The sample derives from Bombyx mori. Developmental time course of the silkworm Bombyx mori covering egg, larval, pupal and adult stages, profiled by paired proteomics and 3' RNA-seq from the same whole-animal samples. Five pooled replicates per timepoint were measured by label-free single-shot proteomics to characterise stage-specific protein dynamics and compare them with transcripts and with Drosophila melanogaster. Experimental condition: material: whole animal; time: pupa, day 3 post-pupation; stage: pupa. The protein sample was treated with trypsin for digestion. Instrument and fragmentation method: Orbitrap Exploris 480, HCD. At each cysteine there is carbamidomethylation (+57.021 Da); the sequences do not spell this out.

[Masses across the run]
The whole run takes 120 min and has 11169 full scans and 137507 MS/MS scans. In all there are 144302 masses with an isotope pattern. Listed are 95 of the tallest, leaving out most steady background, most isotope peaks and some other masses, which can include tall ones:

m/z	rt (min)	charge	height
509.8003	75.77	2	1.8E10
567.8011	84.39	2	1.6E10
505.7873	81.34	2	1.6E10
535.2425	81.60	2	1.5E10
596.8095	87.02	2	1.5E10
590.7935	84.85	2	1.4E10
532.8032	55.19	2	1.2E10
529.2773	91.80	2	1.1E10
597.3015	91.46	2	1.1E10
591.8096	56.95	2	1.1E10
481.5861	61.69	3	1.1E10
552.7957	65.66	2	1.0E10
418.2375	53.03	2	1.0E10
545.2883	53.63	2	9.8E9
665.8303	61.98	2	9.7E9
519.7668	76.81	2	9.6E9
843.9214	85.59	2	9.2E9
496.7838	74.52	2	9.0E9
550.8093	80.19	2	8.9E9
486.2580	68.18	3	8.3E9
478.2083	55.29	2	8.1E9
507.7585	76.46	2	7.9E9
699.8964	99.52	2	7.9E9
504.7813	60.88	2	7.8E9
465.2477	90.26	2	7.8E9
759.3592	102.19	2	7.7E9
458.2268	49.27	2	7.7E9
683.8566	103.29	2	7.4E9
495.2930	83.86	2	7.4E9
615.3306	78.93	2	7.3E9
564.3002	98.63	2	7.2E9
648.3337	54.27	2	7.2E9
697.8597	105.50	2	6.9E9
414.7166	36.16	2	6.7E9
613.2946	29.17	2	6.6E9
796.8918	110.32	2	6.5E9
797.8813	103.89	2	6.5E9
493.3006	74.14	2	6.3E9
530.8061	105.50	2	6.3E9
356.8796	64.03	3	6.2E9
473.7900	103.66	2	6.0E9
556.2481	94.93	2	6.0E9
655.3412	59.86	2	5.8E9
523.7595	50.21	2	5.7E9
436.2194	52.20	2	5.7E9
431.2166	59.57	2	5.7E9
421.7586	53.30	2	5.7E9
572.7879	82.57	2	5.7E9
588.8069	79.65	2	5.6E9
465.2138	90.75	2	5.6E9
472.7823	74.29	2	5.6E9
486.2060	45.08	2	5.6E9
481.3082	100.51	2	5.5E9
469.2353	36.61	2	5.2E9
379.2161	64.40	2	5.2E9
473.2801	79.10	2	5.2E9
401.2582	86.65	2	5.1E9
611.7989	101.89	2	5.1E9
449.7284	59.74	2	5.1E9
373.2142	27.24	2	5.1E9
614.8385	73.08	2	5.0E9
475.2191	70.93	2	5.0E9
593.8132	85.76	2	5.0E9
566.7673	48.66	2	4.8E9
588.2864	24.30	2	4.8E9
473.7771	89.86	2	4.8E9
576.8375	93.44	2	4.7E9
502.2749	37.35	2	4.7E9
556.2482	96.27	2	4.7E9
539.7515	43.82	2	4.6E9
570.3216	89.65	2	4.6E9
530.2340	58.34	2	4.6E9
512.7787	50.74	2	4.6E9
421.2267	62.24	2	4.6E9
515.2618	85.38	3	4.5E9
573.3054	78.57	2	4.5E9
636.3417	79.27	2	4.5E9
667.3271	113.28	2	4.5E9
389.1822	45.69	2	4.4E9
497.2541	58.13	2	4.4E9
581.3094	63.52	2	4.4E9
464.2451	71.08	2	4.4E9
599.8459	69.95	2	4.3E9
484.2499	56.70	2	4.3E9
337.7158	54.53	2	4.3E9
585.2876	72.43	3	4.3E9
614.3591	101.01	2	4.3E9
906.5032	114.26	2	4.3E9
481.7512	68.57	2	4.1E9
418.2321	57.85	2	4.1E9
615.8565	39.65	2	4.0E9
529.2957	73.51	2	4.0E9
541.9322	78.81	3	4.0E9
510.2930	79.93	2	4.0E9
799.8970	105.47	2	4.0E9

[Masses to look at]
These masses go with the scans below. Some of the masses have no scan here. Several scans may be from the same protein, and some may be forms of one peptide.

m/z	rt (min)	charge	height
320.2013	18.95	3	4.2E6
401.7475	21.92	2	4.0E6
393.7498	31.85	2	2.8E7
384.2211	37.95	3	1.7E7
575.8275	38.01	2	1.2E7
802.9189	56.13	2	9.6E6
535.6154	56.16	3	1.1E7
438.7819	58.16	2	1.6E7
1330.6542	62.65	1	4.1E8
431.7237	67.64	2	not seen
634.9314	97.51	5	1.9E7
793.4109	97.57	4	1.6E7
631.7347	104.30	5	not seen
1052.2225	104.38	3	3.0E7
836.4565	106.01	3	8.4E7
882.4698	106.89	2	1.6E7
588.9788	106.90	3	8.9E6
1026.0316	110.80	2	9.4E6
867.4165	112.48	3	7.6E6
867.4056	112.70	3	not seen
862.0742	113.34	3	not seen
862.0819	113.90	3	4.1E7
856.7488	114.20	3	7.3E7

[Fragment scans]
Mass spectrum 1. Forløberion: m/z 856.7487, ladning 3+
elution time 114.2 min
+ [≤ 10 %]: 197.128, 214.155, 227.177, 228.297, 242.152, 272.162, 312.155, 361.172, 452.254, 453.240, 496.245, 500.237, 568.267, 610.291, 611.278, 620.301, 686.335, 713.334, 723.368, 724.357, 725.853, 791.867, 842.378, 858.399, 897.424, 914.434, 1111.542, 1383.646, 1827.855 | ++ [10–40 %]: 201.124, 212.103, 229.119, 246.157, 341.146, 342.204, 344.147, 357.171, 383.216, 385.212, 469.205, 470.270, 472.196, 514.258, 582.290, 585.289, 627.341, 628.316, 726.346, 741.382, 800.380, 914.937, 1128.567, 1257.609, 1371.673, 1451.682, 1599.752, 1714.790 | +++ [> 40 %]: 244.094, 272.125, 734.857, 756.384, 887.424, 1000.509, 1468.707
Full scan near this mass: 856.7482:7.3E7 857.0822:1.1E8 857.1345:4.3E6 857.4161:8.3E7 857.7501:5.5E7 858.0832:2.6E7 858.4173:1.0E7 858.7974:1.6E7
Fragment annotation: 246.157 -> y2 +AR; 383.216 -> y3 +H; 514.258 -> y4 +M; 627.341 -> y5 +L; 756.384 -> y6 +E; 887.424 -> y7 +M; 1000.509 -> y8 +L; 1128.567 -> y9 +Q; 1257.609 -> y10 +E; 686.335 -> y11²⁺ +N; 1468.707 -> y12 +P; 734.857 -> y12²⁺; 1599.752 -> y13 +M; 800.380 -> y13²⁺; 1714.790 -> y14 +D; 1827.855 -> y15 +L; 914.434 -> y15²⁺; 272.125 -> b3 +GVD; 385.212 -> b4 +L; 500.237 -> b5 +D; 741.382 -> b7 +QL; 496.245 -> y4-H2O; 1111.542 -> y9-NH3; 620.301 -> y10-H2O²⁺; 1451.682 -> y12-NH3; 725.853 -> y12-H2O²⁺; 726.346 -> y12-NH3²⁺; 791.867 -> y13-NH3²⁺; 610.291 -> b6-H2O; 723.368 -> b7-H2O; 724.357 -> b7-NH3; 201.124 -> internal DL-CO; 212.103 -> internal PN; 214.155 -> internal QL-CO; 227.177 -> internal LL; 229.119 -> internal DL; 242.152 -> internal QL; 244.094 -> internal DQ; 341.146 -> internal PNE; 342.204 -> internal LLD; 344.147 -> internal DLD; 469.205 -> internal PNEQ; 582.290 -> internal PNEQL; 713.334 -> internal PNEQLM; 914.937 -> y15²⁺ M+1
First choice: GVDLDQLLDMPNEQLMELMHAR
Posterior probability: 0.99
Lower-ranked matches: -

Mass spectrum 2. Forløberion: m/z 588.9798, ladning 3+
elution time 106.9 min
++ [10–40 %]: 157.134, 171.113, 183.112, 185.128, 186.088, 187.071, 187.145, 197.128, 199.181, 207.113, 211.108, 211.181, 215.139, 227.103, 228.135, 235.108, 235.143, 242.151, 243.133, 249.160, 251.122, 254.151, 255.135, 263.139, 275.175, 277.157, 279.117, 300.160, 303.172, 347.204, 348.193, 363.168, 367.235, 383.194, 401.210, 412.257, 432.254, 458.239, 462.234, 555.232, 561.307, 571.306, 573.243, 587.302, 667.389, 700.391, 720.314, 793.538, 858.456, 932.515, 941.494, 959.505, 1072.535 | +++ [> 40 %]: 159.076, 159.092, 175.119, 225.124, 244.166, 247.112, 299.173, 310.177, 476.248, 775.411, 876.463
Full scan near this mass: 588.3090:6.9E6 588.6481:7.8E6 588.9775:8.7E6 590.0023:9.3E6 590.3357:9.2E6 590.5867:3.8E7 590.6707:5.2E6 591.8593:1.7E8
Fragment annotation: 244.166 -> y2 +PK; 587.302 -> y5 +DEV; 700.391 -> y6 +I; 858.456 -> y8 +GT; 959.505 -> y9 +T; 228.135 -> b2 +IN; 299.173 -> b3 +A; 412.257 -> b4 +L; 941.494 -> y9-H2O; 1072.535 -> y10-H2O; 211.108 -> b2-NH3; 348.193 -> internal ALY; 462.234 -> internal NALY
First choice: INALYVMTGTIDEVPK picked at isotope +1
Posterior probability: 0.99
Lower-ranked matches: -

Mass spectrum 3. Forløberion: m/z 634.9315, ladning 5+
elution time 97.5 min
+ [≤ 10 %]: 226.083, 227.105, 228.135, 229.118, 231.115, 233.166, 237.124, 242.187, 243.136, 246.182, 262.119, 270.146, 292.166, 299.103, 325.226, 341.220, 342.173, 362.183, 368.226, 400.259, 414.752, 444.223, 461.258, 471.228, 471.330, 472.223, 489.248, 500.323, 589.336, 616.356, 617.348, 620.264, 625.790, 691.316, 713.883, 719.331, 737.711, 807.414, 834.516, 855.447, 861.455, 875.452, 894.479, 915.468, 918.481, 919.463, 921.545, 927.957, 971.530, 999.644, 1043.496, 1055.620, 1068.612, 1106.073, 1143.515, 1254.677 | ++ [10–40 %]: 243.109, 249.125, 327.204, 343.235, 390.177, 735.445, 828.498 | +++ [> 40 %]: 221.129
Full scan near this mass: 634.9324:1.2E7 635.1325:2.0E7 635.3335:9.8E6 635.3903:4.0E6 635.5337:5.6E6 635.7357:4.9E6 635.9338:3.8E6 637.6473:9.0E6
Fragment annotation: 246.182 -> y2 +VK; 343.235 -> y3 +P; 471.330 -> y4 +K; 735.445 -> y6 +TY; 368.226 -> y6²⁺; 834.516 -> y7 +V; 921.545 -> y8 +S; 1068.612 -> y9 +F; 1254.677 -> y11 +GE; 1106.073 -> y19²⁺; 737.711 -> y19³⁺; 249.125 -> b2 +TF; 719.331 -> b6; 325.226 -> y3-H2O; 231.115 -> b2-H2O; 1043.496 -> b18-NH3²⁺; 221.129 -> a2; 227.105 -> internal PE; 228.135 -> internal QV; 229.118 -> internal VE; 242.187 -> internal IK; 243.109 -> internal NQ; 243.136 -> internal EI; 262.119 -> internal FN; 292.166 -> internal YK; 390.177 -> internal FNQ; 489.248 -> internal FNQV
First choice: TFNQVEIKPEM[Oxidation]IGHYLGEFSVTYKPVK
Posterior probability: 0.90
Lower-ranked matches: -

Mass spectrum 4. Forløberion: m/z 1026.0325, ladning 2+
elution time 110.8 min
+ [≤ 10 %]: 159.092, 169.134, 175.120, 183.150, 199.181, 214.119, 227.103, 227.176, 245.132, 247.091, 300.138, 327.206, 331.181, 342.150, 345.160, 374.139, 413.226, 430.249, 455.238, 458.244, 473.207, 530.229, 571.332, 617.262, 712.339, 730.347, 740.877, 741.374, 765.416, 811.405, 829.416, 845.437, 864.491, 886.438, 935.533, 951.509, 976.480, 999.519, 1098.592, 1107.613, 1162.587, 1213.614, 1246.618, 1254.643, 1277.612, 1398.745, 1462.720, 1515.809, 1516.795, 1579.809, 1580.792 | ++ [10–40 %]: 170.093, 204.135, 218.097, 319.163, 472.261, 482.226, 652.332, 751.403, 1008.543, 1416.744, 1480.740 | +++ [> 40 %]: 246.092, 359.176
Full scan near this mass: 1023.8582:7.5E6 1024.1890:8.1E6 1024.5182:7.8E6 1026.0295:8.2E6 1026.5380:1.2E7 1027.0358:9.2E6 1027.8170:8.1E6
Fragment annotation: 204.135 -> y2 +GK; 319.163 -> y3 +N[Deamidated]; 482.226 -> y4 +Y; 652.332 -> y6 +GI; 751.403 -> y7 +V; 864.491 -> y8 +I; 1008.543 -> y10 +GS; 1107.613 -> y11 +V; 1254.643 -> y12 +M[Oxidation]; 1480.740 -> y14 +PE; 740.877 -> y14²⁺; 1579.809 -> y15 +V; 246.092 -> b2 +NM; 359.176 -> b3 +I; 472.261 -> b4 +I; 571.332 -> b5 +V; 1416.744 -> y14-CH4SO; 1462.720 -> y14-H2O; 1515.809 -> y15-CH4SO; 342.150 -> b3-NH3; 455.238 -> b4-NH3; 218.097 -> a2; 331.181 -> a3; 199.181 -> internal II-CO; 227.103 -> internal PE; 227.176 -> internal II; 245.132 -> internal MI; 374.139 -> internal PEM[Oxidation]; 473.207 -> internal VPEM[Oxidation]; 530.229 -> internal PEM[Oxidation]VG; 617.262 -> internal PEM[Oxidation]VGS; 741.374 -> y14²⁺ M+1
First choice: NMIIVPEM[Oxidation]VGSIVGIYN[Deamidated]GK
Posterior probability: 0.99
Lower-ranked matches: -

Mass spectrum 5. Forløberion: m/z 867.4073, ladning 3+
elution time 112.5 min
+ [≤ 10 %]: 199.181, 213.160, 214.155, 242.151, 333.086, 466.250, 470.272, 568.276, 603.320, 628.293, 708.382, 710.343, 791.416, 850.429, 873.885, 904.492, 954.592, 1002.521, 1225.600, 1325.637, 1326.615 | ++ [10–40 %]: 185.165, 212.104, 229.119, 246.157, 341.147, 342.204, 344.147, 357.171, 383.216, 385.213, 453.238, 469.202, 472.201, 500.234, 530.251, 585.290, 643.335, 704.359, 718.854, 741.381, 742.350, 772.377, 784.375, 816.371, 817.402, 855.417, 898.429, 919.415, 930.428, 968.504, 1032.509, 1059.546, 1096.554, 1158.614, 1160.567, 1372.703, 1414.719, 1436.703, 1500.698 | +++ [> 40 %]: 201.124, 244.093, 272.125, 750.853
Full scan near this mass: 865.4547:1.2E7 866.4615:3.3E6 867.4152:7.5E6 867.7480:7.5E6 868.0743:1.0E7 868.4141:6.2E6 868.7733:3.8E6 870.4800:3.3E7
Against scan 1, the neutral mass is about 31.98 Da heavier. Recurring here: scan 1's b3, b4, b5, b7, y2 and y3. Moved by the same mass, divided by the ion's charge: scan 1's y7 to 919.415, y9 to 1160.567, y12 to 1500.698, y12²⁺ to 750.853, y13²⁺ to 816.371.
Fragment annotation: 246.157 -> y2 +AR; 383.216 -> y3 +H; 530.251 -> y4 +M[Oxidation]; 643.335 -> y5 +L; 772.377 -> y6 +E; 919.415 -> y7 +M[Oxidation]; 1160.567 -> y9 +QL; 1500.698 -> y12 +PNE; 750.853 -> y12²⁺; 816.371 -> y13²⁺ +M; 873.885 -> y14²⁺ +D; 930.428 -> y15²⁺ +L; 272.125 -> b3 +GVD; 385.213 -> b4 +L; 500.234 -> b5 +D; 628.293 -> b6 +Q; 741.381 -> b7 +L; 466.250 -> y4-CH4SO; 708.382 -> y6-CH4SO; 855.417 -> y7-CH4SO; 968.504 -> y8-CH4SO; 1096.554 -> y9-CH4SO; 1225.600 -> y10-CH4SO; 1436.703 -> y12-CH4SO; 718.854 -> y12-CH4SO²⁺; 784.375 -> y13-CH4SO²⁺; 898.429 -> y15-CH4SO²⁺; 341.147 -> internal PNE; 342.204 -> internal LLD; 344.147 -> internal DLD; 469.202 -> internal PNEQ
First choice: GVDLDQLLDMPNEQLM[Oxidation]ELM[Oxidation]HAR
Posterior probability: 0.99
Lower-ranked matches: -

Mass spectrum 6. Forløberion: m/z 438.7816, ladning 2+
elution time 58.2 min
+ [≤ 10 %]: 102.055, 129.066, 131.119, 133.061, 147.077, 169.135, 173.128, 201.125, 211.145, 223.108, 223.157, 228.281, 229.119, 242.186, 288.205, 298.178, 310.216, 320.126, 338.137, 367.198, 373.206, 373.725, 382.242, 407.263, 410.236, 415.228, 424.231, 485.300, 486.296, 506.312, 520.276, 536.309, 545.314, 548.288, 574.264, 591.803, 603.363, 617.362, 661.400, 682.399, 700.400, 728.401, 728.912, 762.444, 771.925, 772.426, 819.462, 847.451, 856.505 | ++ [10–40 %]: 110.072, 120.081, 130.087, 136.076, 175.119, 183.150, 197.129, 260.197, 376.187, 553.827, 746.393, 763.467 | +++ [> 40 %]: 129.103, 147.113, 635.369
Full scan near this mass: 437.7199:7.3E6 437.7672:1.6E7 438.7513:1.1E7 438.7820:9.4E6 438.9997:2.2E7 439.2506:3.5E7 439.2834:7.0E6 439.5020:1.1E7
Fragment annotation: 147.113 -> y1 +K; 260.197 -> y2 +I; 407.263 -> y3 +F; 536.309 -> y4 +E; 635.369 -> y5 +V; 763.467 -> y6 +K; 382.242 -> y6²⁺; 242.186 -> b2 +IK; 617.362 -> b5 +VEF; 129.103 -> y1-H2O; 130.087 -> y1-NH3; 373.725 -> y6-NH3²⁺; 376.187 -> internal VEF; 102.055 -> imm(E); 120.081 -> imm(F)
First choice: IKVEFIK
Posterior probability: 0.99
Lower-ranked matches: -

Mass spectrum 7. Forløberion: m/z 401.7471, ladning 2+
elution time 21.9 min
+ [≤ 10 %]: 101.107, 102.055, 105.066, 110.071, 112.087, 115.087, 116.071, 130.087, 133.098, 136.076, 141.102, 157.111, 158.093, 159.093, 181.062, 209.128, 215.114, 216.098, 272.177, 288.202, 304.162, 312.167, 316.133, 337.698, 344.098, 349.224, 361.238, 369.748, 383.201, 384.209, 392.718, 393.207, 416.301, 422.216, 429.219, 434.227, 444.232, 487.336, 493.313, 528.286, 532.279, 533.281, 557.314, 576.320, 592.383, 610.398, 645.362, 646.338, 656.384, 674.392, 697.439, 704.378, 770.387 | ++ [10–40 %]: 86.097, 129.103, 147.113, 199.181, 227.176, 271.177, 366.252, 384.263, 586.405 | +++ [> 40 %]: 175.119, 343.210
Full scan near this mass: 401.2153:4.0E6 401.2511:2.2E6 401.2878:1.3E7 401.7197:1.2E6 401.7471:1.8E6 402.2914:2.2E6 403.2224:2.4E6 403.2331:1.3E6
Fragment annotation: 147.113 -> y1 +K; 674.392 -> y6; 337.698 -> y6²⁺; 444.232 -> b4; 557.314 -> b5 +L; 656.384 -> b6 +V; 129.103 -> y1-H2O; 130.087 -> y1-NH3; 610.398 -> y6-CH4SO; 209.128 -> b2-NH3; 493.313 -> b5-CH4SO; 592.383 -> b6-CH4SO; 101.107 -> a1; 369.748 -> parent-CH4SO²⁺; 86.097 -> imm(L/I)
First choice: KPM[Oxidation]ALVK
Posterior probability: 0.75
Lower-ranked matches: LLGCIVK [0.10]
More than one peptide fits the precursor and some of the fragments.

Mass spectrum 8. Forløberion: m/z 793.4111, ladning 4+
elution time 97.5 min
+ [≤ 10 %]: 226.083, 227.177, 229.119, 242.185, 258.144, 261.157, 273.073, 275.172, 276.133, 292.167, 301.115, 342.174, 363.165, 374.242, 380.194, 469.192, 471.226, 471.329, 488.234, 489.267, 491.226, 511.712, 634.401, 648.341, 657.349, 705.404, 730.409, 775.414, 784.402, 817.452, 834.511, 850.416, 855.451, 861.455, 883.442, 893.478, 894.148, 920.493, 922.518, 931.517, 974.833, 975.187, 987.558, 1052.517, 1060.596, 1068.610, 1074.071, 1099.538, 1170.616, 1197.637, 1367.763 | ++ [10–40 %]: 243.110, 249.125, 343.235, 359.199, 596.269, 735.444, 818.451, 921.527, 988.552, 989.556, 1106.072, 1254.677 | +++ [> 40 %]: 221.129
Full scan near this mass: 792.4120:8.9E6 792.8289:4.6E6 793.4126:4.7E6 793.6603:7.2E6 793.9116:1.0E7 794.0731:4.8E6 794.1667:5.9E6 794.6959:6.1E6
The same neutral mass as scan 3, in a different charge state and at about the same time. The peaks in common include scan 3's y3, y4, y6, y7, y8, y9, y11 and y19²⁺.
Fragment annotation: 343.235 -> y3 +PVK; 471.329 -> y4 +K; 634.401 -> y5 +Y; 735.444 -> y6 +T; 834.511 -> y7 +V; 921.527 -> y8 +S; 1068.610 -> y9 +F; 1197.637 -> y10 +E; 1254.677 -> y11 +G; 1367.763 -> y12 +L; 1106.072 -> y19²⁺; 894.148 -> y23³⁺; 974.833 -> y25³⁺ +NQ; 249.125 -> b2 +TF; 363.165 -> b3 +N; 491.226 -> b4 +Q; 1074.071 -> y19-CH4SO²⁺; 221.129 -> a2; 229.119 -> internal VE; 242.185 -> internal IK; 243.110 -> internal NQ; 292.167 -> internal YK
First choice: TFNQVEIKPEM[Oxidation]IGHYLGEFSVTYKPVK
Posterior probability: 0.99
Lower-ranked matches: -

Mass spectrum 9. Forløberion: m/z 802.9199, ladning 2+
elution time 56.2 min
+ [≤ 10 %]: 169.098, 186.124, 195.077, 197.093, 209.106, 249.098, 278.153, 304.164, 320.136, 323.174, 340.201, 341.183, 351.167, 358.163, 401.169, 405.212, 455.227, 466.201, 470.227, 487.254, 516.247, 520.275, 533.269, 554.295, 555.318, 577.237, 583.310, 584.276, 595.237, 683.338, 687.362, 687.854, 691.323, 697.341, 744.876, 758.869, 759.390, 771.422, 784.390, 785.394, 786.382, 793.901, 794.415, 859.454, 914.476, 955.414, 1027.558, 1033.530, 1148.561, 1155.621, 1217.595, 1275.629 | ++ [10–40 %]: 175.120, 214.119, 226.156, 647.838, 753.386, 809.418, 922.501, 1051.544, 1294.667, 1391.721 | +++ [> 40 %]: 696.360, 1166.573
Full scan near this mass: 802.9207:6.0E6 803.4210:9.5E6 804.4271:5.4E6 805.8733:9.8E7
Fragment annotation: 175.120 -> y1 +R; 304.164 -> y2 +E; 405.212 -> y3 +T; 533.269 -> y4 +Q; 809.418 -> y6 +LY; 922.501 -> y7 +I; 1051.544 -> y8 +E; 1166.573 -> y9 +D; 1294.667 -> y10 +K; 647.838 -> y10²⁺; 1391.721 -> y11 +P; 696.360 -> y11²⁺; 753.386 -> y12²⁺ +N; 214.119 -> b2 +VN; 554.295 -> b5 +PKD; 683.338 -> b6 +E; 516.247 -> y4-NH3; 1033.530 -> y8-H2O; 1148.561 -> y9-H2O; 687.362 -> y11-H2O²⁺; 687.854 -> y11-NH3²⁺; 744.876 -> y12-NH3²⁺; 197.093 -> b2-NH3; 186.124 -> a2; 226.156 -> internal PK; 340.201 -> internal NPK; 341.183 -> internal PKD; 358.163 -> internal DEI; 455.227 -> internal NPKD; 470.227 -> internal PKDE; 583.310 -> internal PKDEI
First choice: VNPKDEILYQTER
Posterior probability: 0.99
Lower-ranked matches: -

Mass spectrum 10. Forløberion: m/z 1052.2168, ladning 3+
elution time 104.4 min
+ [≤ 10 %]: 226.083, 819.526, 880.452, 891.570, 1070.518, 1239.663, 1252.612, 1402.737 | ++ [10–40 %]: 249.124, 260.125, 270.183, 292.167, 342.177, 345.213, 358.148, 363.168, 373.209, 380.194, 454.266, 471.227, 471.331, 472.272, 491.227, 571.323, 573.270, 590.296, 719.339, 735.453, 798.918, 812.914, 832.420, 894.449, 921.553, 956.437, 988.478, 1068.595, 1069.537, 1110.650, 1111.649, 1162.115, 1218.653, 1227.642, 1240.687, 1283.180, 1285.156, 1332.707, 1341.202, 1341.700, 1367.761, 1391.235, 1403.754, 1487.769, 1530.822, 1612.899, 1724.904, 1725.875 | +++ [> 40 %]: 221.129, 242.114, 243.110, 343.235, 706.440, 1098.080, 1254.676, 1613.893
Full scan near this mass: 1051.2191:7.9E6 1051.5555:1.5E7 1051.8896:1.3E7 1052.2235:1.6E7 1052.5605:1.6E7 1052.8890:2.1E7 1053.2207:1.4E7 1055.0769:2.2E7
Against scan 8, the neutral mass is about 15.99 Da lighter. Shared peaks include scan 8's b2, b3, b4, y3, y4, y11 and y12.
Fragment annotation: 343.235 -> y3 +PVK; 471.331 -> y4 +K; 1254.676 -> y11; 1367.761 -> y12 +L; 1530.822 -> y13 +Y; 1724.904 -> y15 +GH; 1162.115 -> y20²⁺; 1218.653 -> y21²⁺ +I; 1283.180 -> y22²⁺ +E; 1332.707 -> y23²⁺ +V; 249.124 -> b2 +TF; 363.168 -> b3 +N; 491.227 -> b4 +Q; 590.296 -> b5 +V; 719.339 -> b6 +E; 832.420 -> b7 +I; 1487.769 -> b13; 812.914 -> b14²⁺ +H; 894.449 -> b15²⁺ +Y; 573.270 -> b5-NH3; 1252.612 -> b22-NH3²⁺; 221.129 -> a2; 243.110 -> internal NQ; 292.167 -> internal YK; 342.177 -> internal NQV; 471.227 -> internal PEMI
First choice: TFNQVEIKPEMIGHYLGEFSVTYKPVK
Posterior probability: 0.99
Lower-ranked matches: -
Probably mixed in: TTGIVLDSGDGVSHTVPIYEGYALPHAILR (3+), giving 260.125 -> b3; 373.209 -> b4; 706.440 -> y6; 819.526 -> y7; 1110.650 -> y10; 1612.899 -> y14

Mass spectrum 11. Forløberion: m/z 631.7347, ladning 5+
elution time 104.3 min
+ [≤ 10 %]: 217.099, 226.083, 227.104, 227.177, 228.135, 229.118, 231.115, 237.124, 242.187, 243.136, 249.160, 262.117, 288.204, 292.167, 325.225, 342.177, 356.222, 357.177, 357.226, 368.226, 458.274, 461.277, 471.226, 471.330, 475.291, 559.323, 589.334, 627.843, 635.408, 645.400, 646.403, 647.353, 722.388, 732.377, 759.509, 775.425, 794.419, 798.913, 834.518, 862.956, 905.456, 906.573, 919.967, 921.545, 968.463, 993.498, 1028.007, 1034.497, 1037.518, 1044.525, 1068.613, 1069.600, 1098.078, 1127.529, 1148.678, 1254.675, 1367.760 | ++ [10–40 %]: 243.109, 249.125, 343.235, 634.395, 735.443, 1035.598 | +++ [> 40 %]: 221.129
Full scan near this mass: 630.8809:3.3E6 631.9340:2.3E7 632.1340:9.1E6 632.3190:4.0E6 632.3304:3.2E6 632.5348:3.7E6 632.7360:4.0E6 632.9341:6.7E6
Same neutral mass as scan 10, in a different charge state and at about the same time. Recurring here: that scan's b2, y3, y4, y11 and y12.
Fragment annotation: 343.235 -> y3 +PVK; 471.330 -> y4 +K; 634.395 -> y5 +Y; 735.443 -> y6 +T; 368.226 -> y6²⁺; 834.518 -> y7 +V; 921.545 -> y8 +S; 461.277 -> y8²⁺; 1068.613 -> y9 +F; 1254.675 -> y11 +GE; 627.843 -> y11²⁺; 1367.760 -> y12 +L; 862.956 -> y15²⁺ +GHY; 1098.078 -> y19²⁺; 732.377 -> y19³⁺; 249.125 -> b2 +TF; 325.225 -> y3-H2O; 231.115 -> b2-H2O; 221.129 -> a2; 227.104 -> internal PE; 228.135 -> internal QV; 229.118 -> internal VE; 242.187 -> internal IK; 243.109 -> internal NQ; 243.136 -> internal EI; 292.167 -> internal YK; 342.177 -> internal NQV; 357.177 -> internal QVE; 471.226 -> internal PEMI
First choice: TFNQVEIKPEMIGHYLGEFSVTYKPVK
Posterior probability: 0.90
Lower-ranked matches: -

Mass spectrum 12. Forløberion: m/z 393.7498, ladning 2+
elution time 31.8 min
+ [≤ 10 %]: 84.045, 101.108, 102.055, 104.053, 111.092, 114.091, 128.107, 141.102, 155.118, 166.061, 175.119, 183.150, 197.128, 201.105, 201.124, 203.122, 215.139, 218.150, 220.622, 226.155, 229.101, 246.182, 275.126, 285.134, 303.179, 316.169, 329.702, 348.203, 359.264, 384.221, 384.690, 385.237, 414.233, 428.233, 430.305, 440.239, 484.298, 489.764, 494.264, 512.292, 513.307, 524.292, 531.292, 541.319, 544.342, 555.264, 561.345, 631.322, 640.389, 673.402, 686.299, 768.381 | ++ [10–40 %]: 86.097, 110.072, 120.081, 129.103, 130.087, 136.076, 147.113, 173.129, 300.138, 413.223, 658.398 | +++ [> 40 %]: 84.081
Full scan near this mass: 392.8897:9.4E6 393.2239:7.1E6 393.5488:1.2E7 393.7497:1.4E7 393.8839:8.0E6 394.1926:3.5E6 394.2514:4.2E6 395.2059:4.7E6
Fragment annotation: 147.113 -> y1 +K; 246.182 -> y2 +V; 359.264 -> y3 +L; 430.305 -> y4 +A; 561.345 -> y5 +M; 658.398 -> y6 +P; 329.702 -> y6²⁺; 226.155 -> b2 +KP; 428.233 -> b4 +MA; 541.319 -> b5 +L; 640.389 -> b6 +V; 129.103 -> y1-H2O; 130.087 -> y1-NH3; 524.292 -> b5-NH3; 101.108 -> a1; 385.237 -> parent-NH3²⁺; 300.138 -> internal PMA; 316.169 -> internal MAL; 413.223 -> internal PMAL; 512.292 -> internal PMALV; 84.081 -> imm(K-NH3); 86.097 -> imm(L/I); 104.053 -> imm(M)
First choice: KPMALVK
Posterior probability: 0.99
Lower-ranked matches: -

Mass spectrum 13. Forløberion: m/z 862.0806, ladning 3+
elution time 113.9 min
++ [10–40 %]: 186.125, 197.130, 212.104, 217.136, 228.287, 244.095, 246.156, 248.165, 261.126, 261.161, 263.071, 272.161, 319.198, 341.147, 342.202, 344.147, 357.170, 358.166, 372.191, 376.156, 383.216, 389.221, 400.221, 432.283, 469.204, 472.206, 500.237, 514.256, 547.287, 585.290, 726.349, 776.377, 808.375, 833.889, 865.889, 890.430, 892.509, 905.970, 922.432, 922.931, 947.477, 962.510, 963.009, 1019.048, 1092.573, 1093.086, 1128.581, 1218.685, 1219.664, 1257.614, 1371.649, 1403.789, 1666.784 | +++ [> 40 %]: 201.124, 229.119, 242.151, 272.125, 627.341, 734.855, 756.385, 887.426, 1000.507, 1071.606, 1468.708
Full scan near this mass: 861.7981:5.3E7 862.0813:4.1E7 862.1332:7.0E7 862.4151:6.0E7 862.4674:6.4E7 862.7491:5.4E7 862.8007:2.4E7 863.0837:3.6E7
Against scan 5, this peptide measures about 15.98 Da lighter. Shared peaks include that scan's b3, b5, y2 and y3. Shifted by that mass, divided by the ion's charge: that scan's y5 to 627.341, y6 to 756.385, y13²⁺ to 808.375, y14²⁺ to 865.889, y15²⁺ to 922.432.
Fragment annotation: 246.156 -> y2 +AR; 383.216 -> y3 +H; 514.256 -> y4 +M; 627.341 -> y5 +L; 756.385 -> y6 +E; 887.426 -> y7 +M; 1000.507 -> y8 +L; 1257.614 -> y10 +EQ; 1371.649 -> y11 +N; 1468.708 -> y12 +P; 734.855 -> y12²⁺; 808.375 -> y13²⁺ +M[Oxidation]; 865.889 -> y14²⁺ +D; 922.432 -> y15²⁺ +L; 272.125 -> b3 +GVD; 500.237 -> b5 +LD; 726.349 -> y12-NH3²⁺; 776.377 -> y13-CH4SO²⁺; 833.889 -> y14-CH4SO²⁺; 890.430 -> y15-CH4SO²⁺; 201.124 -> internal DL-CO; 212.104 -> internal PN; 229.119 -> internal DL; 242.151 -> internal QL; 244.095 -> internal DQ; 263.071 -> internal DM[Oxidation]; 341.147 -> internal PNE; 342.202 -> internal LLD; 344.147 -> internal DLD; 376.156 -> internal LDM[Oxidation]; 469.204 -> internal PNEQ; 472.206 -> internal DLDQ; 922.931 -> y15²⁺ M+1
First choice: GVDLDQLLDM[Oxidation]PNEQLMELMHAR
Posterior probability: 0.99
Lower-ranked matches: -

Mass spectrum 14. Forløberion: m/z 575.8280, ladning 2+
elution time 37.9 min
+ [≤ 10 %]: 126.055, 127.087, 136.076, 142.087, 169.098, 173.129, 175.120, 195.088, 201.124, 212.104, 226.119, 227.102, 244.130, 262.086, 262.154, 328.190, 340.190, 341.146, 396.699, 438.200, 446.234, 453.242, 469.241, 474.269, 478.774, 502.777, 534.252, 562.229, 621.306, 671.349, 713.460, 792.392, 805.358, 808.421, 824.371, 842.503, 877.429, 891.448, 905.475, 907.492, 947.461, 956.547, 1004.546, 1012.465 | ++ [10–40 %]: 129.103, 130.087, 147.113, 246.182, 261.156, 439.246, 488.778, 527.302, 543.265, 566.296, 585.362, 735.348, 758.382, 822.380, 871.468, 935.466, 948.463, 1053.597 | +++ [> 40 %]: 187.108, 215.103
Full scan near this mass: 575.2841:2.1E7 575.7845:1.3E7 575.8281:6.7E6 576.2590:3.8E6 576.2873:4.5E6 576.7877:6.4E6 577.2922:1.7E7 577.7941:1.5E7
Fragment annotation: 147.113 -> y1 +K; 246.182 -> y2 +V; 585.362 -> y5 +PEI; 713.460 -> y6 +K; 842.503 -> y7 +E; 956.547 -> y8 +N; 478.774 -> y8²⁺; 1053.597 -> y9 +P; 527.302 -> y9²⁺; 438.200 -> b4; 566.296 -> b5 +K; 792.392 -> b7 +PE; 396.699 -> b7²⁺; 905.475 -> b8 +I; 453.242 -> b8²⁺; 1004.546 -> b9 +V; 502.777 -> b9²⁺; 129.103 -> y1-H2O; 130.087 -> y1-NH3; 340.190 -> internal PEI; 341.146 -> internal PNE; 469.241 -> internal PNEK
First choice: PPNEKPEIVK
Posterior probability: 0.99
Lower-ranked matches: -

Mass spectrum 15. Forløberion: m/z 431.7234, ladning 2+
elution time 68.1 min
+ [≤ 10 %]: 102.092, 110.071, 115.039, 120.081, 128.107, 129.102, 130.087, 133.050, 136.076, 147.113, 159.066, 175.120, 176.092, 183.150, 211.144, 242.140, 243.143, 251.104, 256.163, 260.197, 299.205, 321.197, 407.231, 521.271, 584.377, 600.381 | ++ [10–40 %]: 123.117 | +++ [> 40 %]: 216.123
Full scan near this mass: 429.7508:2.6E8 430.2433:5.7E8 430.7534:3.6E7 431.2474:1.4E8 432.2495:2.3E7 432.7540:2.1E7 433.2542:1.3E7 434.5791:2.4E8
Fragment annotation: nothing assigned
First choice: no peptide assigned

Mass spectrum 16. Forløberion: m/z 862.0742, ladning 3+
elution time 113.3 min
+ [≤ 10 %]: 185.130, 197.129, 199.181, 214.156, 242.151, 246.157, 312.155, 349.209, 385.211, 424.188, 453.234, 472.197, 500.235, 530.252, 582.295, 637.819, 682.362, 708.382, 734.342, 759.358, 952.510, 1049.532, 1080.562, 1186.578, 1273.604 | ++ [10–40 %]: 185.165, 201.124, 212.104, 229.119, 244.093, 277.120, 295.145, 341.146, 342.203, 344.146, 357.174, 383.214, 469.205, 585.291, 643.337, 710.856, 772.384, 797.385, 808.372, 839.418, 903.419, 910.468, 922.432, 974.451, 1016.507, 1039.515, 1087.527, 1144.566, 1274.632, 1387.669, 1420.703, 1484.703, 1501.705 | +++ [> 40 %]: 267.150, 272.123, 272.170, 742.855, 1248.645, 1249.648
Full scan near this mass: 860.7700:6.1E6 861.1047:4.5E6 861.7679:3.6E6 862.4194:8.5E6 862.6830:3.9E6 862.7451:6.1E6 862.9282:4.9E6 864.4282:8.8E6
The same precursor as scan 13. A modification may sit on another residue here, which would move the fragments between the two sites. The peaks in common include scan 13's b3, b5, y2, y3, y13²⁺ and y15²⁺.
Fragment annotation: 246.157 -> y2 +AR; 383.214 -> y3 +H; 530.252 -> y4 +M[Oxidation]; 643.337 -> y5 +L; 772.384 -> y6 +E; 903.419 -> y7 +M; 1016.507 -> y8 +L; 1144.566 -> y9 +Q; 1273.604 -> y10 +E; 1387.669 -> y11 +N; 1484.703 -> y12 +P; 742.855 -> y12²⁺; 808.372 -> y13²⁺ +M; 922.432 -> y15²⁺ +LD; 272.123 -> b3 +GVD; 385.211 -> b4 +L; 500.235 -> b5 +D; 708.382 -> y6-CH4SO; 839.418 -> y7-CH4SO; 952.510 -> y8-CH4SO; 1080.562 -> y9-CH4SO; 1420.703 -> y12-CH4SO; 710.856 -> y12-CH4SO²⁺; 734.342 -> y12-NH3²⁺; 341.146 -> internal PNE; 342.203 -> internal LLD; 344.146 -> internal DLD; 469.205 -> internal PNEQ
First choice: GVDLDQLLDMPNEQLMELM[Oxidation]HAR
Posterior probability: 0.90
Lower-ranked matches: -

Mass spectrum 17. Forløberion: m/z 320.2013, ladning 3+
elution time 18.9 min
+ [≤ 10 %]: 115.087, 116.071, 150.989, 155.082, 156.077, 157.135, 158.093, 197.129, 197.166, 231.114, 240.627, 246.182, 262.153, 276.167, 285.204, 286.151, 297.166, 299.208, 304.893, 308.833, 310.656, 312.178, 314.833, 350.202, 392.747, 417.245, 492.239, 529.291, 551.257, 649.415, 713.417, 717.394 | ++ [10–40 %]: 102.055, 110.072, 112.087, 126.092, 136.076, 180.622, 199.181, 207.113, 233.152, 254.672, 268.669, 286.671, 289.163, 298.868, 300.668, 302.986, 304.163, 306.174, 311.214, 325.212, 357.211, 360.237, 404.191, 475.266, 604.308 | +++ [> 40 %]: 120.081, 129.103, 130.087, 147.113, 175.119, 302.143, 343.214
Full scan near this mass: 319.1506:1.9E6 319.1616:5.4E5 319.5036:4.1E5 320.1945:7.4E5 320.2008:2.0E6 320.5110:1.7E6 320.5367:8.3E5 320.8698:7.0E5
Against scan 12, the neutral mass is about 172.10 Da heavier. Shared peaks include that scan's y1 and y2. Moved by the same mass: scan 12's b5 to 713.417 (b6 here).
Fragment annotation: 147.113 -> y1 +K; 246.182 -> y2 +V; 285.204 -> b2 +RK; 529.291 -> b4 +PM[Oxidation]; 300.668 -> b5²⁺ +A; 713.417 -> b6 +L; 357.211 -> b6²⁺; 129.103 -> y1-H2O; 130.087 -> y1-NH3; 649.415 -> b6-CH4SO; 298.868 -> parent-CH4SO³⁺; 112.087 -> imm(R-NH3)
First choice: RKPM[Oxidation]ALVK
Posterior probability: 0.90
Lower-ranked matches: -

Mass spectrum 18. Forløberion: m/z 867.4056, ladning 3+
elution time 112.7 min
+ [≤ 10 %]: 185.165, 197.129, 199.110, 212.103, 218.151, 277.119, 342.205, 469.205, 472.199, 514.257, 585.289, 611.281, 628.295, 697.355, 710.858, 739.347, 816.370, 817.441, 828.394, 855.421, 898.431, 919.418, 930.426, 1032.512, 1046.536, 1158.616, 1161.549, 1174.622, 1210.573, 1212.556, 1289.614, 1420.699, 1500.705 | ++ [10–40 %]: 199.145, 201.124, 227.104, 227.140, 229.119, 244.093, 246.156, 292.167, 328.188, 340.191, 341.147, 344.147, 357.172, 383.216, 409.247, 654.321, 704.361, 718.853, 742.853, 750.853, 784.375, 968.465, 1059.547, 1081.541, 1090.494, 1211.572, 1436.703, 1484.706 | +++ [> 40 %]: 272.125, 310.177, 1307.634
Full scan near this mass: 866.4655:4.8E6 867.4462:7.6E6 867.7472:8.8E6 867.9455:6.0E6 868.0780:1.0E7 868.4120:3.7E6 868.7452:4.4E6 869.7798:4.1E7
Same precursor as scan 5 and at about the same time. Recurring here: scan 5's b6, y2, y3, y7, y12, y12²⁺, y13²⁺ and y15²⁺.
Fragment annotation: 246.156 -> y2 +AR; 383.216 -> y3 +H; 919.418 -> y7; 1032.512 -> y8 +L; 1289.614 -> y10 +EQ; 1500.705 -> y12 +PN; 750.853 -> y12²⁺; 816.370 -> y13²⁺ +M; 930.426 -> y15²⁺ +LD; 272.125 -> b3 +GVD; 628.295 -> b6 +LDQ; 855.421 -> y7-CH4SO; 1436.703 -> y12-CH4SO; 718.853 -> y12-CH4SO²⁺; 784.375 -> y13-CH4SO²⁺; 898.431 -> y15-CH4SO²⁺
First choice: GVDLDQLLDMPNEQLM[Oxidation]ELM[Oxidation]HAR
Posterior probability: 0.70
Lower-ranked matches: GVDLDQLLDM[Oxidation]PNEQLM[Oxidation]ELMHAR [0.20]
Same sequence; the site is what is uncertain.

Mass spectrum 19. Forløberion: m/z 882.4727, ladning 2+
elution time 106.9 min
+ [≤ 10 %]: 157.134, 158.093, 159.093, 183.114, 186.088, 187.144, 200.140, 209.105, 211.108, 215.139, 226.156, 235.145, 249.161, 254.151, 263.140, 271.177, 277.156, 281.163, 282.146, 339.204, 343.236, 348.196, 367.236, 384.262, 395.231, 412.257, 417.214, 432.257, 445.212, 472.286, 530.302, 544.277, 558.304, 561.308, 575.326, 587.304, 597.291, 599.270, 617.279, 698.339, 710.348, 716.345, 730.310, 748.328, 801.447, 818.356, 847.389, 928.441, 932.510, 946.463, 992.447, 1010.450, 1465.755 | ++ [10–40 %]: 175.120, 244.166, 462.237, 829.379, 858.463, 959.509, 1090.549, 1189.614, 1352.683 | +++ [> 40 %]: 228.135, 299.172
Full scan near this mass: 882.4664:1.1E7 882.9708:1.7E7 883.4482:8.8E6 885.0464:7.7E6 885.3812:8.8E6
Fragment annotation: 244.166 -> y2 +PK; 343.236 -> y3 +V; 587.304 -> y5 +DE; 801.447 -> y7 +TI; 858.463 -> y8 +G; 959.509 -> y9 +T; 1090.549 -> y10 +M; 1189.614 -> y11 +V; 1352.683 -> y12 +Y; 1465.755 -> y13 +L; 228.135 -> b2 +IN; 299.172 -> b3 +A; 412.257 -> b4 +L; 575.326 -> b5 +Y; 226.156 -> y2-H2O; 211.108 -> b2-NH3; 281.163 -> b3-H2O; 282.146 -> b3-NH3; 395.231 -> b4-NH3; 200.140 -> a2; 271.177 -> a3; 384.262 -> a4; 158.093 -> internal NA-CO; 186.088 -> internal NA; 187.144 -> internal TI-CO; 215.139 -> internal TI; 235.145 -> internal YV-CO; 249.161 -> internal LY-CO; 263.140 -> internal YV; 277.156 -> internal LY; 348.196 -> internal ALY; 462.237 -> internal NALY
First choice: INALYVMTGTIDEVPK
Posterior probability: 0.90
Lower-ranked matches: -

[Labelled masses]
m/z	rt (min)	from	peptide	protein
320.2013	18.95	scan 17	RKPM[Oxidation]ALVK	S15
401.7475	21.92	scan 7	KPM[Oxidation]ALVK (uncertain)	S15, if the peptide is right
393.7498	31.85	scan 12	KPMALVK	S15
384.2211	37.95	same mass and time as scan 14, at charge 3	PPNEKPEIVK	S15
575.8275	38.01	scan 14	PPNEKPEIVK	S15
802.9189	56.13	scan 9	VNPKDEILYQTER	Malectin domain-containing protein (A0A8R2AT72)
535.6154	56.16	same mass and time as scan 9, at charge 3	VNPKDEILYQTER	Malectin domain-containing protein (A0A8R2AT72)
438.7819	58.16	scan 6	IKVEFIK	Malectin domain-containing protein (A0A8R2AT72)
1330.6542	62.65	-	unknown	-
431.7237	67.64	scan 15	unknown	-
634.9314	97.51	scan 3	TFNQVEIKPEM[Oxidation]IGHYLGEFSVTYKPVK	S15
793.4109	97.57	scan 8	TFNQVEIKPEM[Oxidation]IGHYLGEFSVTYKPVK	S15
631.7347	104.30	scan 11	TFNQVEIKPEMIGHYLGEFSVTYKPVK	S15
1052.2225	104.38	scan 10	TFNQVEIKPEMIGHYLGEFSVTYKPVK	S15
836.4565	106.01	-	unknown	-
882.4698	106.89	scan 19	INALYVMTGTIDEVPK	Malectin domain-containing protein (A0A8R2AT72)
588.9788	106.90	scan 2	INALYVMTGTIDEVPK picked at isotope +1	Malectin domain-containing protein (A0A8R2AT72)
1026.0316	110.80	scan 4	NMIIVPEM[Oxidation]VGSIVGIYN[Deamidated]GK	S15
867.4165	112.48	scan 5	GVDLDQLLDMPNEQLM[Oxidation]ELM[Oxidation]HAR	S15
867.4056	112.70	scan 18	GVDLDQLLDMPNEQLM[Oxidation]ELM[Oxidation]HAR (site uncertain)	S15
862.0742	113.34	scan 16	GVDLDQLLDMPNEQLMELM[Oxidation]HAR	S15
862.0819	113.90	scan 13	GVDLDQLLDM[Oxidation]PNEQLMELMHAR	S15
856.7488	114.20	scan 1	GVDLDQLLDMPNEQLMELMHAR	S15

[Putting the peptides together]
- Scans 1, 3, 4, 5, 8, 10, 11, 12, 13, 14, 16, 17 and 18: 6 peptides of 40S ribosomal protein S15 (S15, Q66SV9). These scans cover residues 21-42, 53-60, 70-79 and 84-129 of its 147 residues. Scan 7 may belong here too.
- Scans 2, 6, 9 and 19: 3 peptides of Malectin domain-containing protein (A0A8R2AT72). These scans cover residues 68-80, 170-176 and 184-199 of its 264 residues.